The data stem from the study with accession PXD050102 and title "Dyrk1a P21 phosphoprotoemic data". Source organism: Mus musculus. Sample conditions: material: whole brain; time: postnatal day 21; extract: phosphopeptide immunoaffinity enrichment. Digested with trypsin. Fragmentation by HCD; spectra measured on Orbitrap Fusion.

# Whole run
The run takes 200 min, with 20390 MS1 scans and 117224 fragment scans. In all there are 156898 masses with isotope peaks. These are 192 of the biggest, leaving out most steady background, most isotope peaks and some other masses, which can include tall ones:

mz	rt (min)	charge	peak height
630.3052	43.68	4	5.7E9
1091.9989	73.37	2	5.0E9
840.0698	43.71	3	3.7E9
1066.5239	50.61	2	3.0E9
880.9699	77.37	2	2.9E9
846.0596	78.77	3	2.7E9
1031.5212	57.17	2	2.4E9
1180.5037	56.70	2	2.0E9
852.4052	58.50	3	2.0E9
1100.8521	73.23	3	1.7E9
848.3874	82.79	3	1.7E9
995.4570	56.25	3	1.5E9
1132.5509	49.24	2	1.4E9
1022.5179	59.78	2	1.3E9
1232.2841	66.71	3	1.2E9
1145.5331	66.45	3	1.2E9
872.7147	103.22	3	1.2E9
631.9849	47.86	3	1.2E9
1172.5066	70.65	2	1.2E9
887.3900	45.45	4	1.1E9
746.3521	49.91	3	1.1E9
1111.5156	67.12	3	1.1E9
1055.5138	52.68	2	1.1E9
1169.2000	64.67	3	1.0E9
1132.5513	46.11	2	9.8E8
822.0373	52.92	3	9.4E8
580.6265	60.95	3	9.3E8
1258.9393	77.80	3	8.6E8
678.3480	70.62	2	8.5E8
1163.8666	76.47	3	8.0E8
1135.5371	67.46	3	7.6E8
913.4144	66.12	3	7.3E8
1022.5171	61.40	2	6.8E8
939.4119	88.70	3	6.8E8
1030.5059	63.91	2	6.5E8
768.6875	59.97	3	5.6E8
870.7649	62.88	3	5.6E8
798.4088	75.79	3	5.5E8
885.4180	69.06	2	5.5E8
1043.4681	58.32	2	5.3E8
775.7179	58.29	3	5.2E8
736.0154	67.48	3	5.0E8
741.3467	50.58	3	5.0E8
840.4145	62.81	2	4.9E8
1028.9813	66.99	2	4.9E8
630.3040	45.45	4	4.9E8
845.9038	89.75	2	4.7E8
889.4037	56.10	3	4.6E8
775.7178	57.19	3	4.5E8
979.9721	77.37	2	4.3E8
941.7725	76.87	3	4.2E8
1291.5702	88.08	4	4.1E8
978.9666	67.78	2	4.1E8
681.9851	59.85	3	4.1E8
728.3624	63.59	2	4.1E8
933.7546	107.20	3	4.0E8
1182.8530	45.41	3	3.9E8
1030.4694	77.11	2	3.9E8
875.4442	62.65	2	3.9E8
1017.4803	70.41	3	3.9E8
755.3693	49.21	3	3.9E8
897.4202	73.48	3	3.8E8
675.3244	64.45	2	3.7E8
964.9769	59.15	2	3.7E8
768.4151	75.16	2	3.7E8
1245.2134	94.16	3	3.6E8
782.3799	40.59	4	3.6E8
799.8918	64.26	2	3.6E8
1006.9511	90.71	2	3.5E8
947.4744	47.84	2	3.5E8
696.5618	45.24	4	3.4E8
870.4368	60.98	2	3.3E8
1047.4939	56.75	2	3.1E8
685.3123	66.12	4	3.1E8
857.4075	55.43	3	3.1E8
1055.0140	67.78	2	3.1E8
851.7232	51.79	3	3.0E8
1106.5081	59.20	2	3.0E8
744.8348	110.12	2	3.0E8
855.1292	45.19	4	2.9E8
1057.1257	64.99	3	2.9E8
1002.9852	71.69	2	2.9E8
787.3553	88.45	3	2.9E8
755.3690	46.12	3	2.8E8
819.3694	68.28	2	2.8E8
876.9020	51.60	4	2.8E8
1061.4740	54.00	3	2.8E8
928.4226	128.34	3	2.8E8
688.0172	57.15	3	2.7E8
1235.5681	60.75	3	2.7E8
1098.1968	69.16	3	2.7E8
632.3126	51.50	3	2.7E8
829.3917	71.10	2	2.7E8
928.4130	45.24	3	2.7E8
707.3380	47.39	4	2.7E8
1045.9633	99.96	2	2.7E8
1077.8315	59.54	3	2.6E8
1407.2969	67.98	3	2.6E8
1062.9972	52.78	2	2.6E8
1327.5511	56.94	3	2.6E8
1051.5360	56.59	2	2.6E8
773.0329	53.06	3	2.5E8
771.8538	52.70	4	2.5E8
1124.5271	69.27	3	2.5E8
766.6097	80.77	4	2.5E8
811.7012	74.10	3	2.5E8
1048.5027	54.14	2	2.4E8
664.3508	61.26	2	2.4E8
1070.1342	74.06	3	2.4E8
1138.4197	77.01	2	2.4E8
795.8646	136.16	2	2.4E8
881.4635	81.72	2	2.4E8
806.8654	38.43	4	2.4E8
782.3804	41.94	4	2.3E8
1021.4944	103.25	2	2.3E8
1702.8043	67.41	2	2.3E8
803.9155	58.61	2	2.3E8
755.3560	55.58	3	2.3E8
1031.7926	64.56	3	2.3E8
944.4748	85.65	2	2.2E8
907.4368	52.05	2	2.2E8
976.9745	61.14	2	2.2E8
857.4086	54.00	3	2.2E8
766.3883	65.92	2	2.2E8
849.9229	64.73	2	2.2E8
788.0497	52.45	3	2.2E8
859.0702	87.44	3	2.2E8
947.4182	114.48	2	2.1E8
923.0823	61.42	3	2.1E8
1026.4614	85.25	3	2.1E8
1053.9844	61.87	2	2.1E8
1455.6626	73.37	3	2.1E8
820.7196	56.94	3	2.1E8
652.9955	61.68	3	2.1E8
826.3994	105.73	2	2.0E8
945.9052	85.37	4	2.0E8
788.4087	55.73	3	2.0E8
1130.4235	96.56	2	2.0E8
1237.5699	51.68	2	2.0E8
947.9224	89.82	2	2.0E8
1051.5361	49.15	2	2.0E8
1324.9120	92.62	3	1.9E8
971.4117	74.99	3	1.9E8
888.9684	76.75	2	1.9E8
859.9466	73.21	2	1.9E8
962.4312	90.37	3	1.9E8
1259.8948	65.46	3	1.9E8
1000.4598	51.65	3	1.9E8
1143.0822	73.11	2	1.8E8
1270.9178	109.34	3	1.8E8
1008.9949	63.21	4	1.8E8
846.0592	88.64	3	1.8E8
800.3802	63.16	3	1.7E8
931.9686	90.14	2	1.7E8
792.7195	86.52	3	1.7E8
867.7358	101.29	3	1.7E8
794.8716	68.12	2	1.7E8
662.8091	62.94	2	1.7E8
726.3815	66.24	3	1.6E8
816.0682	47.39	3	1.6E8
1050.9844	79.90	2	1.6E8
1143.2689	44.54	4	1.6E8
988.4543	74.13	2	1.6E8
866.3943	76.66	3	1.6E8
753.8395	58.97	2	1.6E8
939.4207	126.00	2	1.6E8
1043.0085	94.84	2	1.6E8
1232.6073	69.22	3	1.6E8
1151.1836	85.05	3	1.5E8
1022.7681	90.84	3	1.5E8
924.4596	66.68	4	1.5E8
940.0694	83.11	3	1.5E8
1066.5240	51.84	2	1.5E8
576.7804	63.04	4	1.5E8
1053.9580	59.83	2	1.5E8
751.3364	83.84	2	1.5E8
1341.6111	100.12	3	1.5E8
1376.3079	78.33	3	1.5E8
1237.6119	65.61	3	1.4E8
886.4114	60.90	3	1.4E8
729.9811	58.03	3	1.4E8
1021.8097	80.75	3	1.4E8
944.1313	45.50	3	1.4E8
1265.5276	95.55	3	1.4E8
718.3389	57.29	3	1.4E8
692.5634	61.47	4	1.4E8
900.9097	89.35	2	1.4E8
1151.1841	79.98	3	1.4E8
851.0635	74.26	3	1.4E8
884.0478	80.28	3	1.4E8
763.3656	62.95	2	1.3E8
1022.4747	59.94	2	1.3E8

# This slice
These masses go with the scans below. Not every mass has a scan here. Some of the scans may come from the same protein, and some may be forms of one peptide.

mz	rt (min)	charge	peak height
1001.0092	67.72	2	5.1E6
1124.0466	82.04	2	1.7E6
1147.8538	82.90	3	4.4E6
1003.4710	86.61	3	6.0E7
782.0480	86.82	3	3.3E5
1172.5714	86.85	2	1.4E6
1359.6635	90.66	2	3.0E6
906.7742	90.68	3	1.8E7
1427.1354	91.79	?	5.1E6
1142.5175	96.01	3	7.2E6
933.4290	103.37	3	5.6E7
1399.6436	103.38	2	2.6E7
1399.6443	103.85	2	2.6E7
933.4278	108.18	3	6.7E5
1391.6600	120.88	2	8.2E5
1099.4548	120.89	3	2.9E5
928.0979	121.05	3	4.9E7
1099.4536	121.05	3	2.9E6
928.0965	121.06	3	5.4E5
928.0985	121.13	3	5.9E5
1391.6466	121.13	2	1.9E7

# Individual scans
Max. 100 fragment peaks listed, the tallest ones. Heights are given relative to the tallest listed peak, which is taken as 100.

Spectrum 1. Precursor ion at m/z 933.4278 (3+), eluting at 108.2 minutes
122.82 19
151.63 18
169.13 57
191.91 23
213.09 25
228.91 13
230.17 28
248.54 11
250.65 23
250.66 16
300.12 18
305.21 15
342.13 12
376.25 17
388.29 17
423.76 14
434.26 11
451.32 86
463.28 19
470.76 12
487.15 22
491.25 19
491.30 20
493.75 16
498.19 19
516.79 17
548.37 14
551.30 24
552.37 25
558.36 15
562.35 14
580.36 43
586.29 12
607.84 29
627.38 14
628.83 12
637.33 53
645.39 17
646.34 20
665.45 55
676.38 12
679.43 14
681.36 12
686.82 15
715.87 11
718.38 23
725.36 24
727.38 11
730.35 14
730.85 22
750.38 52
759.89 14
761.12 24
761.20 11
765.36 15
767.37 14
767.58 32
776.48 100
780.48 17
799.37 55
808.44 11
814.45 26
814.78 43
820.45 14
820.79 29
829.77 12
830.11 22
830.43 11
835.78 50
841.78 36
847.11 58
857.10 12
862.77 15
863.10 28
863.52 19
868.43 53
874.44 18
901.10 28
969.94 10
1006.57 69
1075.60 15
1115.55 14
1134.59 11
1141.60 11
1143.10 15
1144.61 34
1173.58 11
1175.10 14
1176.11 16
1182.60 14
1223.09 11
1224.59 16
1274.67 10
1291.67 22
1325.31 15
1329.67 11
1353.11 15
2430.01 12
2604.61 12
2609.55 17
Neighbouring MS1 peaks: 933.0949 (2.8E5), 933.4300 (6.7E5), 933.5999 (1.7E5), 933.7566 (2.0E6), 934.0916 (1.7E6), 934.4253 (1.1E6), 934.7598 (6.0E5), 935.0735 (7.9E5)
Rank 1: (tmtpro)-ASLS(ph)PM(ox)DEPVPDS(ph)ESPVEK(tmtpro)
Certainty: tentative
Other possibilities: (tmtpro)-AS(ph)LS(ph)PM(ox)DEPVPDSESPVEK(tmtpro) (tentative)
Interpreted peaks (best match): 451.32 y1, 580.36 y2, 679.43 y3, 776.48 y4, 863.52 y5, 376.25 b1, 463.28 b2, 562.35 y2-18, 637.33 y9-98^2+, 558.36 b3-18, 645.39 b4-98, 725.36 b4-18, 1329.67 b10-98, 548.37 a3, 305.21 whole tag

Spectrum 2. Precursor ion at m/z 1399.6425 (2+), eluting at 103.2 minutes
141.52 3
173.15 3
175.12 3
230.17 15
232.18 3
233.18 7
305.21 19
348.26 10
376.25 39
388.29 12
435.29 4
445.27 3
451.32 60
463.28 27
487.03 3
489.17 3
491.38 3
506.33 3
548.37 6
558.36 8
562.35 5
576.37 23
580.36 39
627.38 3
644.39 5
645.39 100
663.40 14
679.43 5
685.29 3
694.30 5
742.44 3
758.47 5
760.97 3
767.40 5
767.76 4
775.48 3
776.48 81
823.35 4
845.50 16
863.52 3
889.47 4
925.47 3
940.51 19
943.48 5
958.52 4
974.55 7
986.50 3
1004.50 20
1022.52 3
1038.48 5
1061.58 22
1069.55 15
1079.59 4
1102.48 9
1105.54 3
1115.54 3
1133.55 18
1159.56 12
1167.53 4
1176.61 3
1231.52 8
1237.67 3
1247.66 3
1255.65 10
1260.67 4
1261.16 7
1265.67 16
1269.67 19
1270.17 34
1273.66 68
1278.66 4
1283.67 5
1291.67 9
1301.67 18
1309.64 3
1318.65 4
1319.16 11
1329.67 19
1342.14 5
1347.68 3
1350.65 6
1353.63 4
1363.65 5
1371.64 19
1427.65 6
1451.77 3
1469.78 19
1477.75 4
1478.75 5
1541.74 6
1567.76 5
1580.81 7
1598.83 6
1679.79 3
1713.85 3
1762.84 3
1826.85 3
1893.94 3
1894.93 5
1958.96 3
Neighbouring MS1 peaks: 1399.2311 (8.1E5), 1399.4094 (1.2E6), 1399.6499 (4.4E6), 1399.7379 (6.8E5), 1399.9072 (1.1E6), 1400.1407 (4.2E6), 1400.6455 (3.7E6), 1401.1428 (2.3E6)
Rank 1: (tmtpro)-ASLS(ph)PM(ox)DEPVPDSES(ph)PVEK(tmtpro)
Certainty: firm
Interpreted peaks: 451.32 y1, 580.36 y2, 679.43 y3, 776.48 y4, 943.48 y5, 1159.56 y7, 1371.64 y9, 1567.76 y11, 376.25 b1, 463.28 b2, 576.37 b3, 1102.48 b7, 1231.52 b8, 1427.65 b10, 562.35 y2-18, 758.47 y4-18, 845.50 y5-98, 925.47 y5-18, 974.55 y6-98, 1061.58 y7-98, 1176.61 y8-98, 1273.66 y9-98, 1353.63 y9-18, 1469.78 y11-98, 1598.83 y12-98, 1679.79 y12-17, 1713.85 y13-98, 445.27 b2-18, 558.36 b3-18, 645.39 b4-98, 742.44 b5-98, 889.47 b6-98, 1004.50 b7-98, 1038.48 b7-64, 1133.55 b8-98, 1167.53 b8-64, 1329.67 b10-98, 1363.65 b10-64, 1541.74 b12-98, 348.26 a1, 435.29 a2, 548.37 a3, 1350.65 parent-98^2+, 489.17 PM(ox)DE internal, 685.29 PM(ox)DEPV internal, 305.21 whole tag

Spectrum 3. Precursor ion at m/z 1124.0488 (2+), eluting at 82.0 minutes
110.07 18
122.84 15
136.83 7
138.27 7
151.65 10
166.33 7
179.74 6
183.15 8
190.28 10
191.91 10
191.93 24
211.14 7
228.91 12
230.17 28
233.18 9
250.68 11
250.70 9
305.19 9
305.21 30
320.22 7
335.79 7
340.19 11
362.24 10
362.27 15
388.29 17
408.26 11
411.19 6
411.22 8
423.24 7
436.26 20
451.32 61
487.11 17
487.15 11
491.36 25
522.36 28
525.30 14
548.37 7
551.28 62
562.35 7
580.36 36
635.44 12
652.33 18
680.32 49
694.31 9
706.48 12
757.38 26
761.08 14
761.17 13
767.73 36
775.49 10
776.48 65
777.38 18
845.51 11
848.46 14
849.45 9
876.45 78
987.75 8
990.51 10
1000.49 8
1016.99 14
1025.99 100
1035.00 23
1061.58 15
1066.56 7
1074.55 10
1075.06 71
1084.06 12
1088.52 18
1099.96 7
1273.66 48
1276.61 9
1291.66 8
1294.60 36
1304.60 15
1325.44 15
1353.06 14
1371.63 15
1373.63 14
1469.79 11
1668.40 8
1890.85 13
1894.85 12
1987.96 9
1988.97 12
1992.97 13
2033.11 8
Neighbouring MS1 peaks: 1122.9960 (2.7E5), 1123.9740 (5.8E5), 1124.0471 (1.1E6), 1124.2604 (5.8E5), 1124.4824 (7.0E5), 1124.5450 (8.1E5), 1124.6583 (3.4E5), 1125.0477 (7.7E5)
Relative to scan 2, this peptide measures about 551.19 Da lighter. Recurring here: scan 2's y1, y2, y4 and y9. Shifted by that mass: that scan's b7 to 551.28 (b2 here), b8 to 680.32 (b3 here), b10 to 876.45 (b5 here).
Rank 1: (tmtpro)-MDEPVPDSES(ph)PVEK(tmtpro)
Certainty: firm
Interpreted peaks: 451.32 y1, 580.36 y2, 776.48 y4, 1371.63 y9, 436.26 b1, 551.28 b2, 680.32 b3, 777.38 b4, 876.45 b5, 1088.52 b7, 1304.60 b9, 562.35 y2-18, 845.51 y5-98, 1061.58 y7-98, 1273.66 y9-98, 1469.79 y11-98, 1373.63 b10-98, 408.26 a1, 652.33 a3, 1276.61 a9, 1075.06 parent-98^2+, 305.21 whole tag

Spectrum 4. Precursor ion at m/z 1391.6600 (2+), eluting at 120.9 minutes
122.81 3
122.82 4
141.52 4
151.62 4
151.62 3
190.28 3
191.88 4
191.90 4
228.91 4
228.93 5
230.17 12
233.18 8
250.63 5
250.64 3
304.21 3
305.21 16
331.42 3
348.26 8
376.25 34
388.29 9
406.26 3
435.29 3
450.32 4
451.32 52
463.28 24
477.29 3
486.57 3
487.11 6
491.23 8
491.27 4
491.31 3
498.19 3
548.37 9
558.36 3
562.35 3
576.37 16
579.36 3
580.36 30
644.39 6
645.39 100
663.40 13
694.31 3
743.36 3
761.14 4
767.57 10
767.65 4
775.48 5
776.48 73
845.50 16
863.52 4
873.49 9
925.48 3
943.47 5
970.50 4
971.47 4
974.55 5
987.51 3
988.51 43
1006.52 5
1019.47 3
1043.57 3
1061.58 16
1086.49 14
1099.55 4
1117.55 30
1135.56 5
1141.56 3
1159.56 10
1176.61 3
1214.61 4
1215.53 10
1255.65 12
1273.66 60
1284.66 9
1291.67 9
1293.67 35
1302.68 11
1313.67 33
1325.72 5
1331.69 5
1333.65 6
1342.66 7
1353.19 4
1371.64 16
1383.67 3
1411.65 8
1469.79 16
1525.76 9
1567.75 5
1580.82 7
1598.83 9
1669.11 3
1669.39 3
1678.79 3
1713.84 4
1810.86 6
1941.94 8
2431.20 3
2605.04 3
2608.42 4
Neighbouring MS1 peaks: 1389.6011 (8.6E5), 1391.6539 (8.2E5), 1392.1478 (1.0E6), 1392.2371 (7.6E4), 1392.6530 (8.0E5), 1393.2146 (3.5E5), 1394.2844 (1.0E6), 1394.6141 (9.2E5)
Relative to scan 2, the neutral mass is about 15.96 Da lighter. Recurring here: that scan's b2, b3, y1, y2, y4, y7, y9 and y11. Moved by the same mass: that scan's b7 to 1086.49, b8 to 1215.53, b10 to 1411.65.
Rank 1: (tmtpro)-ASLS(ph)PMDEPVPDSES(ph)PVEK(tmtpro)
Certainty: good
Interpreted peaks: 451.32 y1, 580.36 y2, 776.48 y4, 1159.56 y7, 1371.64 y9, 1567.75 y11, 376.25 b1, 463.28 b2, 576.37 b3, 743.36 b4, 971.47 b6, 1086.49 b7, 1215.53 b8, 1411.65 b10, 562.35 y2-18, 845.50 y5-98, 925.48 y5-18, 974.55 y6-98, 1061.58 y7-98, 1176.61 y8-98, 1273.66 y9-98, 1469.79 y11-98, 1598.83 y12-98, 1678.79 y12-18, 1713.84 y13-98, 1941.94 y15-98, 558.36 b3-18, 645.39 b4-98, 873.49 b6-98, 988.51 b7-98, 1117.55 b8-98, 1214.61 b9-98, 1313.67 b10-98, 1525.76 b12-98, 348.26 a1, 435.29 a2, 548.37 a3, 1342.66 parent-98^2+, 305.21 whole tag

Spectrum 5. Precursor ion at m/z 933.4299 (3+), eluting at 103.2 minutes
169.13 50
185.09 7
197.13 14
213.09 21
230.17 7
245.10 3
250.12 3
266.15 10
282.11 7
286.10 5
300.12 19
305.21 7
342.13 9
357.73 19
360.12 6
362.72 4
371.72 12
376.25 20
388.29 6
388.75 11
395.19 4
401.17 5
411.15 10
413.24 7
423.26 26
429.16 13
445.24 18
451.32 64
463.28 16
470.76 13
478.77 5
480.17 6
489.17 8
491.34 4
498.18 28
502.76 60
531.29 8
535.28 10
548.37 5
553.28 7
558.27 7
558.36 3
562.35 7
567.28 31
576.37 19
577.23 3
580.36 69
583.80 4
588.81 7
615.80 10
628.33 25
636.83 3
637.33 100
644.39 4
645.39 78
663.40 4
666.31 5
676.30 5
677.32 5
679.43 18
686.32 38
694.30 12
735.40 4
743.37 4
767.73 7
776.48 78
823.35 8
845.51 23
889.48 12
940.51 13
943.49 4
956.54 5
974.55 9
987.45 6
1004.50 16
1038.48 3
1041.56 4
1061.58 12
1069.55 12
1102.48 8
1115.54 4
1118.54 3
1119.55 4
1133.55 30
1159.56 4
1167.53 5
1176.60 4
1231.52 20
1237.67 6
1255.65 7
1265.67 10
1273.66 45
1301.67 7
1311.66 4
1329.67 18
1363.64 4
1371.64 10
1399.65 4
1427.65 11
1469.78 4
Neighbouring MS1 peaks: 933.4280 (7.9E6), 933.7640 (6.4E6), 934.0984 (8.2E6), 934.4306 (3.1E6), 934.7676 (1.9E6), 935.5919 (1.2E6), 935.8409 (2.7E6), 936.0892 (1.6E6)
Same neutral mass as scan 2, in a different charge state and at about the same time. Shared peaks include scan 2's b10, y1, y2, y3, y4, y5, y7 and y9.
Rank 1: (tmtpro)-ASLS(ph)PM(ox)DEPVPDSES(ph)PVEK(tmtpro)
Certainty: firm
Interpreted peaks: 451.32 y1, 580.36 y2, 679.43 y3, 776.48 y4, 388.75 y4^2+, 943.49 y5, 1159.56 y7, 1371.64 y9, 686.32 y9^2+, 376.25 b1, 463.28 b2, 576.37 b3, 743.37 b4, 987.45 b6, 1102.48 b7, 1231.52 b8, 1427.65 b10, 562.35 y2-18, 845.51 y5-98, 423.26 y5-98^2+, 974.55 y6-98, 1061.58 y7-98, 531.29 y7-98^2+, 1176.60 y8-98, 588.81 y8-98^2+, 1273.66 y9-98, 637.33 y9-98^2+, 677.32 y9-18^2+, 1469.78 y11-98, 735.40 y11-98^2+, 558.36 b3-18, 645.39 b4-98, 889.48 b6-98, 1004.50 b7-98, 1038.48 b7-64, 1133.55 b8-98, 1167.53 b8-64, 1329.67 b10-98, 1363.64 b10-64, 548.37 a3, 1399.65 a10, 169.13 PV-28 internal, 185.09 PD-28 internal, 197.13 PV internal, 213.09 PD internal, 245.10 PM(ox) internal, 282.11 PDS-18 internal, 300.12 PDS internal, 342.13 DEP internal, 360.12 PM(ox)D internal, 429.16 PDSE internal, 489.17 PM(ox)DE internal, 305.21 whole tag

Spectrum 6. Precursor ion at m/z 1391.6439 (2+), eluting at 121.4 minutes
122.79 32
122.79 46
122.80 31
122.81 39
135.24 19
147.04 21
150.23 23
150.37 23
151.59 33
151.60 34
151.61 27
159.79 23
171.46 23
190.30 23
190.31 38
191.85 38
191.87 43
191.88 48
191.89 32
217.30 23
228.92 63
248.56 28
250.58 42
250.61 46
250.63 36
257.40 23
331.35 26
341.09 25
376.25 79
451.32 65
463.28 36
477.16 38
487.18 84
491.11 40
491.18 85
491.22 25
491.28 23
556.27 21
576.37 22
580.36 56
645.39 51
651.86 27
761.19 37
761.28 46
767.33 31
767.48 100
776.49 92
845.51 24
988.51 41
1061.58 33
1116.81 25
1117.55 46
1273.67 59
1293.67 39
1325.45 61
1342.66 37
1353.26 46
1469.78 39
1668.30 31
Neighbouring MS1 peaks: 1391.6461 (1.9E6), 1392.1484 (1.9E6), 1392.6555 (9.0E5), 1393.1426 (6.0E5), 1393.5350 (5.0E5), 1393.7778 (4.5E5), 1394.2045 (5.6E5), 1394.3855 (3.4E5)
Same precursor as scan 4. The peaks in common include that scan's b1, b2, b3, y1, y2 and y4.
Rank 1: (tmtpro)-ASLS(ph)PMDEPVPDSES(ph)PVEK(tmtpro)
Certainty: firm
Interpreted peaks: 451.32 y1, 580.36 y2, 776.49 y4, 376.25 b1, 463.28 b2, 576.37 b3, 845.51 y5-98, 1061.58 y7-98, 1273.67 y9-98, 1469.78 y11-98, 645.39 b4-98, 988.51 b7-98, 1117.55 b8-98, 1342.66 parent-98^2+

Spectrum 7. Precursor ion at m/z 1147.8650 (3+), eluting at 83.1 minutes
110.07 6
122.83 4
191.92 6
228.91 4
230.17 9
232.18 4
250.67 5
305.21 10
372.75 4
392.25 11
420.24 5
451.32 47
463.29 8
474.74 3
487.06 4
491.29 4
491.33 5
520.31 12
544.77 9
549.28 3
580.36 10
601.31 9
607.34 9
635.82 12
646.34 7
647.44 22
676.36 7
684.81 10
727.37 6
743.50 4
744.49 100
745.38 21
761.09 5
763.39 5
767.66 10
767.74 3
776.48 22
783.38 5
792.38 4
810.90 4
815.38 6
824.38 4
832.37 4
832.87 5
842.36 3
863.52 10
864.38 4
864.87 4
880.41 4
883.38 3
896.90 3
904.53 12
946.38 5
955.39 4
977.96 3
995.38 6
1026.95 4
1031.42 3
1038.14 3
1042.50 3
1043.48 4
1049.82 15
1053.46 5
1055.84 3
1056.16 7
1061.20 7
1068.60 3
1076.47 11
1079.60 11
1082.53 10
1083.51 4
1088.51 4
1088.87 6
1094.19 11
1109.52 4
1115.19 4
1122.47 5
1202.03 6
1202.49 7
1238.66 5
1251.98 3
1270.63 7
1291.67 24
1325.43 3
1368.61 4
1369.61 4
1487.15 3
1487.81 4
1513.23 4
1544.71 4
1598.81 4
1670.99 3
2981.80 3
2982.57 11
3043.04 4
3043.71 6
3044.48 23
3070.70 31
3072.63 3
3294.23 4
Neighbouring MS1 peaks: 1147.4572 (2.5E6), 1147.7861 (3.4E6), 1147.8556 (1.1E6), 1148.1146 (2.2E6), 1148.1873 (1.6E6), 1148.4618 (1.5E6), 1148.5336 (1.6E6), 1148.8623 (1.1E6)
Against scan 2, the neutral mass is about 643.30 Da heavier. Recurring here: that scan's y1, y2 and y4.
Rank 1: (tmtpro)-DENERAS(ph)LS(ph)PM(ox)DEPVPDSESPVEK(tmtpro)
Certainty: good
Interpreted peaks: 451.32 y1, 580.36 y2, 776.48 y4, 863.52 y5, 1079.60 y7, 1291.67 y9, 646.34 y9^2+, 1487.81 y11, 420.24 b1, 549.28 b2, 792.38 b4, 474.74 b5^2+, 1598.81 y12-18, 1088.51 b7-98, 544.77 b7-98^2+, 601.31 b8-98^2+, 1368.61 b9-98, 684.81 b9-98^2+, 864.38 b12-98^2+, 1026.95 b15-98^2+, 392.25 a1, 1115.19 parent-98^3+, 305.21 whole tag, 1369.61 b9-98 iso1

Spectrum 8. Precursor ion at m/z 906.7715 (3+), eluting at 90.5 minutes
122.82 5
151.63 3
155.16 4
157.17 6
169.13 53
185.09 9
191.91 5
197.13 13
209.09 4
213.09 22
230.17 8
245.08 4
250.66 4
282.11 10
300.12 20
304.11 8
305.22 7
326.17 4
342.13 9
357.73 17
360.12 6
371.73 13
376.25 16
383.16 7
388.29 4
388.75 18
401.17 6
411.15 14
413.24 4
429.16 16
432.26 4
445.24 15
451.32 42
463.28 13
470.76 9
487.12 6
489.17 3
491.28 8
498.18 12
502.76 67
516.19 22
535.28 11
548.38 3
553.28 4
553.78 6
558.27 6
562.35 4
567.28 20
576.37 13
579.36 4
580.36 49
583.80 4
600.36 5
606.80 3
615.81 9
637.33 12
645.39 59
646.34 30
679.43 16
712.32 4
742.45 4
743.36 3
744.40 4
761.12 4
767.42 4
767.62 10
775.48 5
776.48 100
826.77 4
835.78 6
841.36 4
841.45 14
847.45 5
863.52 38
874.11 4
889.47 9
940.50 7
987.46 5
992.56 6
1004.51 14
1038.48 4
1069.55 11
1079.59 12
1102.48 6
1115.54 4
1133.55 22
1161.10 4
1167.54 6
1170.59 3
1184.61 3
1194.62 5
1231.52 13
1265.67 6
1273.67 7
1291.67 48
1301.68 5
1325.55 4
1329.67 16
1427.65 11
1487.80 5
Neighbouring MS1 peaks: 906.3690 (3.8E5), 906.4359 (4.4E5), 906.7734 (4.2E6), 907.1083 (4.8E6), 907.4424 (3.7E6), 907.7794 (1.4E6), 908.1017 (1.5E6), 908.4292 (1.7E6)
Against scan 5, this peptide measures about 79.98 Da lighter. Shared peaks include scan 5's b7, b8, b10, y1, y2, y3, y4 and y4^2+. Moved by the same mass, divided by the ion's charge: scan 5's y5 to 863.52, y7 to 1079.59, y9 to 1291.67, y9^2+ to 646.34.
Rank 1: (tmtpro)-ASLS(ph)PM(ox)DEPVPDSESPVEK(tmtpro)
Certainty: firm
Interpreted peaks: 451.32 y1, 580.36 y2, 679.43 y3, 776.48 y4, 388.75 y4^2+, 863.52 y5, 432.26 y5^2+, 992.56 y6, 1079.59 y7, 1194.62 y8, 1291.67 y9, 646.34 y9^2+, 1487.80 y11, 744.40 y11^2+, 376.25 b1, 463.28 b2, 576.37 b3, 743.36 b4, 987.46 b6, 1102.48 b7, 1231.52 b8, 1427.65 b10, 562.35 y2-18, 1273.67 y9-18, 637.33 y9-18^2+, 645.39 b4-98, 742.45 b5-98, 889.47 b6-98, 1004.51 b7-98, 1038.48 b7-64, 1133.55 b8-98, 1329.67 b10-98, 548.38 a3, 169.13 PV-28 internal, 185.09 SP internal, 197.13 PV internal, 213.09 PD internal, 245.08 DE internal, 282.11 PDS-18 internal, 300.12 PDS internal, 304.11 SES internal, 326.17 EPV internal, 342.13 DEP internal, 360.12 PM(ox)D internal, 401.17 SESP internal, 429.16 PDSE internal, 489.17 PM(ox)DE internal, 516.19 PDSES internal, 305.22 whole tag

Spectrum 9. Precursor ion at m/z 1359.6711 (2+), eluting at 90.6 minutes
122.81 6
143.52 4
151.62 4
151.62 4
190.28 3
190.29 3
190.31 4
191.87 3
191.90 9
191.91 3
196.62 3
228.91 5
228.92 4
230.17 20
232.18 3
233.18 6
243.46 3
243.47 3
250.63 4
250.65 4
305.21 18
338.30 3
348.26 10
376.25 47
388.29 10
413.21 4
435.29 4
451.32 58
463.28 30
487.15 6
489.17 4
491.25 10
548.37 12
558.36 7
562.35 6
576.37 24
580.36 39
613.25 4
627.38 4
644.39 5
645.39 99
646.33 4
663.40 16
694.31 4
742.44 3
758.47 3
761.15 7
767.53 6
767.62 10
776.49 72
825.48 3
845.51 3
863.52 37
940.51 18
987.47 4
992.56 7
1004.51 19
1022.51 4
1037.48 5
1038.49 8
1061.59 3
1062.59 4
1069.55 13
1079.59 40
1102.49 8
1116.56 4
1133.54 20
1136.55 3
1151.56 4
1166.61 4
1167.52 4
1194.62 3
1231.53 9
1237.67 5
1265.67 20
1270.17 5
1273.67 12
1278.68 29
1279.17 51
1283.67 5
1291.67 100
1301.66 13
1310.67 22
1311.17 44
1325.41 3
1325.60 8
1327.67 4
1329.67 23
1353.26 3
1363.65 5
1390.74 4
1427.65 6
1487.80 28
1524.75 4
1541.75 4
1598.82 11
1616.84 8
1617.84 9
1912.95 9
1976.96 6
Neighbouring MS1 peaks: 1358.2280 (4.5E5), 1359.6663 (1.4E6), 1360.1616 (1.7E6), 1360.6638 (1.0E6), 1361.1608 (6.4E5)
Same neutral mass as scan 8, at another charge and at about the same time. The peaks in common include that scan's y4, y5, y6, y7, y8, y9, y9^2+ and y11.
Rank 1: (tmtpro)-ASLS(ph)PM(ox)DEPVPDSESPVEK(tmtpro)
Certainty: good
Interpreted peaks: 451.32 y1, 580.36 y2, 776.49 y4, 863.52 y5, 992.56 y6, 1079.59 y7, 1194.62 y8, 1291.67 y9, 646.33 y9^2+, 1390.74 y10, 1487.80 y11, 1616.84 y12, 376.25 b1, 463.28 b2, 576.37 b3, 1102.49 b7, 1231.53 b8, 1427.65 b10, 562.35 y2-18, 758.47 y4-18, 845.51 y5-18, 1061.59 y7-18, 1273.67 y9-18, 1598.82 y12-18, 558.36 b3-18, 645.39 b4-98, 742.44 b5-98, 1004.51 b7-98, 1038.49 b7-64, 1133.54 b8-98, 1167.52 b8-64, 1329.67 b10-98, 1363.65 b10-64, 1541.75 b12-98, 348.26 a1, 435.29 a2, 548.37 a3, 1310.67 parent-98^2+, 1327.67 parent-64^2+, 489.17 PM(ox)DE internal, 613.25 PDSESP internal, 305.21 whole tag, 1062.59 y7-18 iso1, 1311.17 parent-98^2+ iso1, 1617.84 y12 iso1

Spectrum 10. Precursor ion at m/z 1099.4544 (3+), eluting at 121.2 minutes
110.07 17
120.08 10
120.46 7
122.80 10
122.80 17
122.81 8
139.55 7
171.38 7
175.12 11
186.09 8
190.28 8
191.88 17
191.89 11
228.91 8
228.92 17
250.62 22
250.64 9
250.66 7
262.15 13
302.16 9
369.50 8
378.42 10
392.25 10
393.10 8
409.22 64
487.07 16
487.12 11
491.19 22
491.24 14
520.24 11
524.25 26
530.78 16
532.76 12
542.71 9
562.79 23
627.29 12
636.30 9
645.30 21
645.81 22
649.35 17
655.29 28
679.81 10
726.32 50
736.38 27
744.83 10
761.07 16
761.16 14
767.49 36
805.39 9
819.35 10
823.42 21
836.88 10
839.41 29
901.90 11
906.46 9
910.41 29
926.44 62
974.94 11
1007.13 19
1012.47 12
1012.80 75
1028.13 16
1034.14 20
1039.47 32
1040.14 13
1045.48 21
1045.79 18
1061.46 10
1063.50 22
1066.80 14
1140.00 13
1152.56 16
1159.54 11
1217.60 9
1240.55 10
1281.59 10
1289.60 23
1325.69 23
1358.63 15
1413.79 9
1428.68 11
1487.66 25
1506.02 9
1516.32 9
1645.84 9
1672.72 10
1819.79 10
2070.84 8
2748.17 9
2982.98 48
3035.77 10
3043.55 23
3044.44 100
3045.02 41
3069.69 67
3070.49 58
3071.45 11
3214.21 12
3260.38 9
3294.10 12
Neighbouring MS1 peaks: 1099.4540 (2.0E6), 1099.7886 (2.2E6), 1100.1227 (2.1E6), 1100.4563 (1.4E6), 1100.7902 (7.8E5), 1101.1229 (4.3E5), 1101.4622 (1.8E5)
Rank 1: (tmtpro)-SEQSSM(ox)S(ph)IEFGQES(ph)PEHSLAMDFSR
Certainty: good
Interpreted peaks: 175.12 y1, 262.15 y2, 409.22 y3, 524.25 y4, 655.29 y5, 726.32 y6, 839.41 y7, 926.44 y8, 1063.50 y9, 1289.60 y11, 645.30 y11^2+, 392.25 b1, 649.35 b3, 736.38 b4, 823.42 b5, 636.30 y11-18^2+, 1358.63 y12-98, 679.81 y12-98^2+, 1487.66 y13-98, 836.88 y15-98^2+, 910.41 y16-98^2+, 974.94 y17-98^2+, 906.46 b6-64, 1039.47 b7-98, 1152.56 b8-98, 1281.59 b9-98, 1066.80 parent-98^3+, 110.07 Imm-H, 120.08 Imm-F, 645.81 y11^2+ iso1

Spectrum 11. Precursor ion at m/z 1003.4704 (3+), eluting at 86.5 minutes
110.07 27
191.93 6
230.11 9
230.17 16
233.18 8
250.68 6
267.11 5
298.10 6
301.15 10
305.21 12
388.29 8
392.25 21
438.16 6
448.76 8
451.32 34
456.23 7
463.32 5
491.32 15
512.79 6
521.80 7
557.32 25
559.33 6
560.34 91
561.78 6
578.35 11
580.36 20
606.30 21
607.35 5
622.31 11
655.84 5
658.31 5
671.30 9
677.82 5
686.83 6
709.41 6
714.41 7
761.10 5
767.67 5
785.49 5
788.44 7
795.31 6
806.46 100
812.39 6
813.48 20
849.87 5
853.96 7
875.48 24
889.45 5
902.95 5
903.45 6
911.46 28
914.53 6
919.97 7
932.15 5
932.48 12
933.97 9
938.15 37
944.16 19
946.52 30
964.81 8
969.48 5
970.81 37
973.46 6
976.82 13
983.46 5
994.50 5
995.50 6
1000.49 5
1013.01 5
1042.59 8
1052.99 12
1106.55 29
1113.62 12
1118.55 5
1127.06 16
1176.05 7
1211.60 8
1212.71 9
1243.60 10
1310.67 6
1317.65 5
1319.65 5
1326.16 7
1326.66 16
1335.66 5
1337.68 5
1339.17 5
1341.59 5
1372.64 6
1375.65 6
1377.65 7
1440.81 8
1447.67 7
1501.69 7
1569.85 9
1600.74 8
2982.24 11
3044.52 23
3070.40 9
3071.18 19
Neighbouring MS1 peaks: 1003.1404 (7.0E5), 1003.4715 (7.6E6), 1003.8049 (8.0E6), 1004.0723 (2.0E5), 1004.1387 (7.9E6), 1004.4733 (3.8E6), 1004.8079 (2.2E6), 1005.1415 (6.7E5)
Rank 1: (tmtpro)-SVS(ph)PGVTQAVVEEHC(cam)AS(ph)PEEK(tmtpro)
Certainty: firm
Interpreted peaks: 451.32 y1, 580.36 y2, 709.41 y3, 806.46 y4, 973.46 y5, 1341.59 y8, 671.30 y8^2+, 849.87 y11^2+, 1176.05 y18^2+, 392.25 b1, 491.32 b2, 658.31 b3, 812.39 b5, 911.46 b6, 1211.60 b9, 1310.67 b10, 902.95 b14^2+, 788.44 y4-18, 875.48 y5-98, 946.52 y6-98, 1106.55 y7-98, 1243.60 y8-98, 622.31 y8-98^2+, 1372.64 y9-98, 686.83 y9-98^2+, 1501.69 y10-98, 1000.49 y15-98^2+, 1127.06 y18-98^2+, 560.34 b3-98, 714.41 b5-98, 813.48 b6-98, 914.53 b7-98, 994.50 b7-18, 1042.59 b8-98, 1113.62 b9-98, 1440.81 b12-98, 1569.85 b13-98, 853.96 b14-98^2+, 933.97 b15-98^2+, 969.48 b16-98^2+, 1052.99 b17-98^2+, 463.32 a2, 970.81 parent-98^3+, 230.11 TQ internal, 267.11 EH internal, 298.10 HC(cam) internal, 301.15 TQA internal, 110.07 Imm-H, 305.21 whole tag, 903.45 b14^2+ iso1, 995.50 b7-18 iso1

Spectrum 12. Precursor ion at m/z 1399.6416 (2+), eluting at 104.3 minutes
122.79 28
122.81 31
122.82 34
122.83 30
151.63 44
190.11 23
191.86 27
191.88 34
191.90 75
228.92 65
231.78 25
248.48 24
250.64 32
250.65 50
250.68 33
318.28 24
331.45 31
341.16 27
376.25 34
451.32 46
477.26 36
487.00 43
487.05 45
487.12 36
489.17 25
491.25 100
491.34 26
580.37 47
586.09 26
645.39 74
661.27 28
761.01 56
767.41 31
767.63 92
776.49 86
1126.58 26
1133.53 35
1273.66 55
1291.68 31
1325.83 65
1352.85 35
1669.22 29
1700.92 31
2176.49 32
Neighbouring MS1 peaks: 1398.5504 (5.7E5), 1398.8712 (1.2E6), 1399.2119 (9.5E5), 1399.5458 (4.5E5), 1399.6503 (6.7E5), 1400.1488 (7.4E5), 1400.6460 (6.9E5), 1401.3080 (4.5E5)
The same neutral mass as scan 5, at another charge. The peaks in common include scan 5's b1, y1, y2 and y4.
Rank 1: (tmtpro)-ASLS(ph)PM(ox)DEPVPDSES(ph)PVEK(tmtpro)
Certainty: fair
Other possibilities: (tmtpro)-ASLS(ph)PM(ox)DEPVPDS(ph)ESPVEK(tmtpro) (speculative)
Interpreted peaks (best match): 451.32 y1, 580.37 y2, 776.49 y4, 376.25 b1, 1273.66 y9-98, 645.39 b4-98, 1133.53 b8-98, 489.17 PM(ox)DE internal

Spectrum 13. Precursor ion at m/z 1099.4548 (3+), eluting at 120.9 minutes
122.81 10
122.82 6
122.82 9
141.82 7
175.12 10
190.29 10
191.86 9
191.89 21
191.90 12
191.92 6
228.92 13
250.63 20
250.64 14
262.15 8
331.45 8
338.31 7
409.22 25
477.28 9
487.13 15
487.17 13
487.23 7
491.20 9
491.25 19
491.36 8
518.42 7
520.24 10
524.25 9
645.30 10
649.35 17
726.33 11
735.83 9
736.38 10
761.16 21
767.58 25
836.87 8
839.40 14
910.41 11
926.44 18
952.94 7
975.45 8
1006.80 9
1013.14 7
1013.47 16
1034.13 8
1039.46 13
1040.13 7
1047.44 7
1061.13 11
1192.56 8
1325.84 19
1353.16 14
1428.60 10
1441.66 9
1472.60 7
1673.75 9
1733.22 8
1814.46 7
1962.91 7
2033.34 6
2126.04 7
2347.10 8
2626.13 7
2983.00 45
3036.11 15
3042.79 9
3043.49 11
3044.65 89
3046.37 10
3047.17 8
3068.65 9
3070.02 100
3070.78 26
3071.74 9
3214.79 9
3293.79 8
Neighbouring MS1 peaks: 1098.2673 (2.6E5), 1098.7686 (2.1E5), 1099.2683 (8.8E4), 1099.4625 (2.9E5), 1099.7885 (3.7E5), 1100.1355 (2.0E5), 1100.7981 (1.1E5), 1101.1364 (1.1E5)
Rank 1: (tmtpro)-SEQSSM(ox)S(ph)IEFGQES(ph)PEHSLAMDFSR
Certainty: tentative
Other possibilities: (tmtpro)-SEQSS(ph)M(ox)SIEFGQES(ph)PEHSLAMDFSR (tentative)
Interpreted peaks (best match): 175.12 y1, 262.15 y2, 409.22 y3, 524.25 y4, 726.33 y6, 839.40 y7, 926.44 y8, 645.30 y11^2+, 649.35 b3, 736.38 b4, 836.87 y15-98^2+, 910.41 y16-98^2+, 1039.46 b7-98

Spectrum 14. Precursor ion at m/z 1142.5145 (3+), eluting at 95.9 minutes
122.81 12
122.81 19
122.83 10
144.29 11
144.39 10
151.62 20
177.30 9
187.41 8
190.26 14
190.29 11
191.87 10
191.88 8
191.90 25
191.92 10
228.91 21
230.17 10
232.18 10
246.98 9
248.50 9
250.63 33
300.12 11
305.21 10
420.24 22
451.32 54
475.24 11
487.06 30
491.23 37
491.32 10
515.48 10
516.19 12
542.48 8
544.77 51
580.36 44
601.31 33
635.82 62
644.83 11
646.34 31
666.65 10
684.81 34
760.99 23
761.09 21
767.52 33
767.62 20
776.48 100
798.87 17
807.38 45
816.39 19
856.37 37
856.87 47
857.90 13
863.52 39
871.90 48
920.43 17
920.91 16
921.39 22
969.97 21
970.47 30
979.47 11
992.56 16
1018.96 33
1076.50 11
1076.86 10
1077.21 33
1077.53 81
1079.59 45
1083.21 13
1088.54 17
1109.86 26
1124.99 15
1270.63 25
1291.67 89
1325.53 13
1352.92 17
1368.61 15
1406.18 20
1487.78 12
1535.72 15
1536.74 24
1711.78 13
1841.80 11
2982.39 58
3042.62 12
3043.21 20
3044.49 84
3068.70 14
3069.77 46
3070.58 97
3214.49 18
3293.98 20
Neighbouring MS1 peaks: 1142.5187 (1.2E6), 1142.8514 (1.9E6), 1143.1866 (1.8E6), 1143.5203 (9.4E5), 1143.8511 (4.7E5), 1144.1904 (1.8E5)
Compared with scan 7, this peptide measures about 16.05 Da lighter. Recurring here: that scan's y1, y2, y4, y5, y7, y9, y9^2+ and y11.
Rank 1: (tmtpro)-DENERAS(ph)LS(ph)PMDEPVPDSESPVEK(tmtpro)
Certainty: firm
Interpreted peaks: 451.32 y1, 580.36 y2, 776.48 y4, 863.52 y5, 992.56 y6, 1079.59 y7, 1291.67 y9, 646.34 y9^2+, 1487.78 y11, 420.24 b1, 1325.53 b20^2+, 1088.54 b7-98, 544.77 b7-98^2+, 601.31 b8-98^2+, 1368.61 b9-98, 684.81 b9-98^2+, 856.37 b12-98^2+, 1018.96 b15-98^2+, 1124.99 b17-98^2+, 1109.86 parent-98^3+, 300.12 PDS internal, 516.19 PDSES internal, 305.21 whole tag, 856.87 b12-98^2+ iso1

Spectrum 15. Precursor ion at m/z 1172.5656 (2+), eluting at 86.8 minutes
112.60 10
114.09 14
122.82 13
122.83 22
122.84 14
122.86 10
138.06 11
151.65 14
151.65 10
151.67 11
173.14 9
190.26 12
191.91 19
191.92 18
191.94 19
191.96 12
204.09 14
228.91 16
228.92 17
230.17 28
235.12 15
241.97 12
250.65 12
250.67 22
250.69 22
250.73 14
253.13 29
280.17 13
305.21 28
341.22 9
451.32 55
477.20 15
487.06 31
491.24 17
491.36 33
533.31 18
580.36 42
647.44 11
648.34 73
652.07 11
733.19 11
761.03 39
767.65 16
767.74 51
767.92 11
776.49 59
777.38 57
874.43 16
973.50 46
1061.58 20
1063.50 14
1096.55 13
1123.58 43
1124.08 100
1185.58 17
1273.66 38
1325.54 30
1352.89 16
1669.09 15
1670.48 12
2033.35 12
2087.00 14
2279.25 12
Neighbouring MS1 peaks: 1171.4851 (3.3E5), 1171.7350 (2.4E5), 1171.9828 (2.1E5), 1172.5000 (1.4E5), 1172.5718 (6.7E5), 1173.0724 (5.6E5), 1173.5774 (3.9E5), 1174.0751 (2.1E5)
Against scan 3, the neutral mass is about 97.03 Da heavier. The peaks in common include scan 3's y1, y2 and y4. Shifted by that mass: scan 3's b4 to 874.43 (b5 here), b7 to 1185.58 (b8 here).
Rank 1: (tmtpro)-PMDEPVPDSES(ph)PVEK(tmtpro)
Certainty: good
Other possibilities: (tmtpro)-PMDEPVPDS(ph)ESPVEK(tmtpro) (speculative)
Interpreted peaks (best match): 451.32 y1, 580.36 y2, 776.49 y4, 533.31 b2, 648.34 b3, 777.38 b4, 874.43 b5, 973.50 b6, 1185.58 b8, 1061.58 y7-98, 1273.66 y9-98, 1123.58 parent-98^2+, 305.21 whole tag, 1124.08 parent-98^2+ iso1

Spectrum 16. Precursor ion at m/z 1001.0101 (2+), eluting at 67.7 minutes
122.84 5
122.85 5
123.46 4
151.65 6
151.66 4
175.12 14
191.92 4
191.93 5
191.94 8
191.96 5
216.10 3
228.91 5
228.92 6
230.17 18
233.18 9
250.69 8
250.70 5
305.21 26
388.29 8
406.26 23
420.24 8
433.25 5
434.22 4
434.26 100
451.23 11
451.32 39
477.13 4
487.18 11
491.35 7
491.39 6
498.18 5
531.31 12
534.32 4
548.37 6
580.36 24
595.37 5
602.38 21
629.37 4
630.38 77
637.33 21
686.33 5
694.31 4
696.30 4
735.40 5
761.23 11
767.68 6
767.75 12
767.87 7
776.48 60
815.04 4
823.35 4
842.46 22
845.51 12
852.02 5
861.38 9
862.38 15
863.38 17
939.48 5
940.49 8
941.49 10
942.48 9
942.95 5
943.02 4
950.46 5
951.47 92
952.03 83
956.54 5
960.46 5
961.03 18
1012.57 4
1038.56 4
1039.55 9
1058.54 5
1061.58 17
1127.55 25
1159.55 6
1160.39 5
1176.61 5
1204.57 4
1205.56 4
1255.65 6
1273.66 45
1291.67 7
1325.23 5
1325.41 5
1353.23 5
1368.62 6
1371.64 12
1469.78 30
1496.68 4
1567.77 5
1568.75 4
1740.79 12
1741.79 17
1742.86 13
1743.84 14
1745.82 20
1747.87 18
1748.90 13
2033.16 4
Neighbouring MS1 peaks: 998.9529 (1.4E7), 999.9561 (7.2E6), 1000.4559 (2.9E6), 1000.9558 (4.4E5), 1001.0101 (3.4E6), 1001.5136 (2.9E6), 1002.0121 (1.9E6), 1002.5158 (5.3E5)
Against scan 3, the neutral mass is about 246.08 Da lighter. The peaks in common include that scan's y1, y2, y4 and y9. Moved by the same mass: that scan's b3 to 434.26 (b1 here), b4 to 531.31 (b2 here), b5 to 630.38 (b3 here), b7 to 842.46 (b5 here), b9 to 1058.54 (b7 here).
Rank 1: (tmtpro)-EPVPDSES(ph)PVEK(tmtpro)
Certainty: firm
Interpreted peaks: 451.32 y1, 580.36 y2, 776.48 y4, 1159.55 y7, 1371.64 y9, 686.33 y9^2+, 1567.77 y11, 434.26 b1, 531.31 b2, 630.38 b3, 842.46 b5, 1058.54 b7, 845.51 y5-98, 1061.58 y7-98, 1176.61 y8-98, 1273.66 y9-98, 637.33 y9-98^2+, 1469.78 y11-98, 735.40 y11-98^2+, 1127.55 b8-98, 406.26 a1, 602.38 a3, 952.03 parent-98^2+, 305.21 whole tag

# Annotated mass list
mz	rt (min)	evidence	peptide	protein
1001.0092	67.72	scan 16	(tmtpro)-EPVPDSES(ph)PVEK(tmtpro)	Map1b
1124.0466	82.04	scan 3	(tmtpro)-MDEPVPDSES(ph)PVEK(tmtpro)	Map1b
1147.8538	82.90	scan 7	(tmtpro)-DENERAS(ph)LS(ph)PM(ox)DEPVPDSESPVEK(tmtpro)	Map1b
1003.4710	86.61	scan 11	(tmtpro)-SVS(ph)PGVTQAVVEEHC(cam)AS(ph)PEEK(tmtpro)	Map1b
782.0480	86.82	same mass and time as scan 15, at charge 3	(tmtpro)-PMDEPVPDSES(ph)PVEK(tmtpro) (site uncertain)	Map1b
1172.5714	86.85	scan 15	(tmtpro)-PMDEPVPDSES(ph)PVEK(tmtpro) (site uncertain)	Map1b
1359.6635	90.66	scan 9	(tmtpro)-ASLS(ph)PM(ox)DEPVPDSESPVEK(tmtpro)	Map1b
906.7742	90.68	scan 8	(tmtpro)-ASLS(ph)PM(ox)DEPVPDSESPVEK(tmtpro)	Map1b
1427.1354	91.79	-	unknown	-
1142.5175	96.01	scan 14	(tmtpro)-DENERAS(ph)LS(ph)PMDEPVPDSESPVEK(tmtpro)	Map1b
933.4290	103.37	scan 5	(tmtpro)-ASLS(ph)PM(ox)DEPVPDSES(ph)PVEK(tmtpro)	Map1b
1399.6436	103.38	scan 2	(tmtpro)-ASLS(ph)PM(ox)DEPVPDSES(ph)PVEK(tmtpro)	Map1b
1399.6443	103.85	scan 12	(tmtpro)-ASLS(ph)PM(ox)DEPVPDSES(ph)PVEK(tmtpro) (site uncertain)	Map1b
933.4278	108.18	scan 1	(tmtpro)-ASLS(ph)PM(ox)DEPVPDS(ph)ESPVEK(tmtpro) (site uncertain)	Map1b
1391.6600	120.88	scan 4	(tmtpro)-ASLS(ph)PMDEPVPDSES(ph)PVEK(tmtpro)	Map1b
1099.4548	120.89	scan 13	(tmtpro)-SEQSSM(ox)S(ph)IEFGQES(ph)PEHSLAMDFSR (site uncertain)	Map1b
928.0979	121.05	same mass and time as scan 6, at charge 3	(tmtpro)-ASLS(ph)PMDEPVPDSES(ph)PVEK(tmtpro)	Map1b
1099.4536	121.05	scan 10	(tmtpro)-SEQSSM(ox)S(ph)IEFGQES(ph)PEHSLAMDFSR	Map1b
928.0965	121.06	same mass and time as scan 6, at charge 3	(tmtpro)-ASLS(ph)PMDEPVPDSES(ph)PVEK(tmtpro)	Map1b
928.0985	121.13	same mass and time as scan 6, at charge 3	(tmtpro)-ASLS(ph)PMDEPVPDSES(ph)PVEK(tmtpro)	Map1b
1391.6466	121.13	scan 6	(tmtpro)-ASLS(ph)PMDEPVPDSES(ph)PVEK(tmtpro)	Map1b

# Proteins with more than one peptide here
- Scans 1, 2, 3, 4, 5, 6, 7, 8, 9, 10, 11, 12, 13, 14, 15 and 16: 7 peptides of Microtubule-associated protein 1B (Map1b, P14873). These scans cover residues 1291-1311, 1365-1388 and 1636-1660 of its 2464 residues.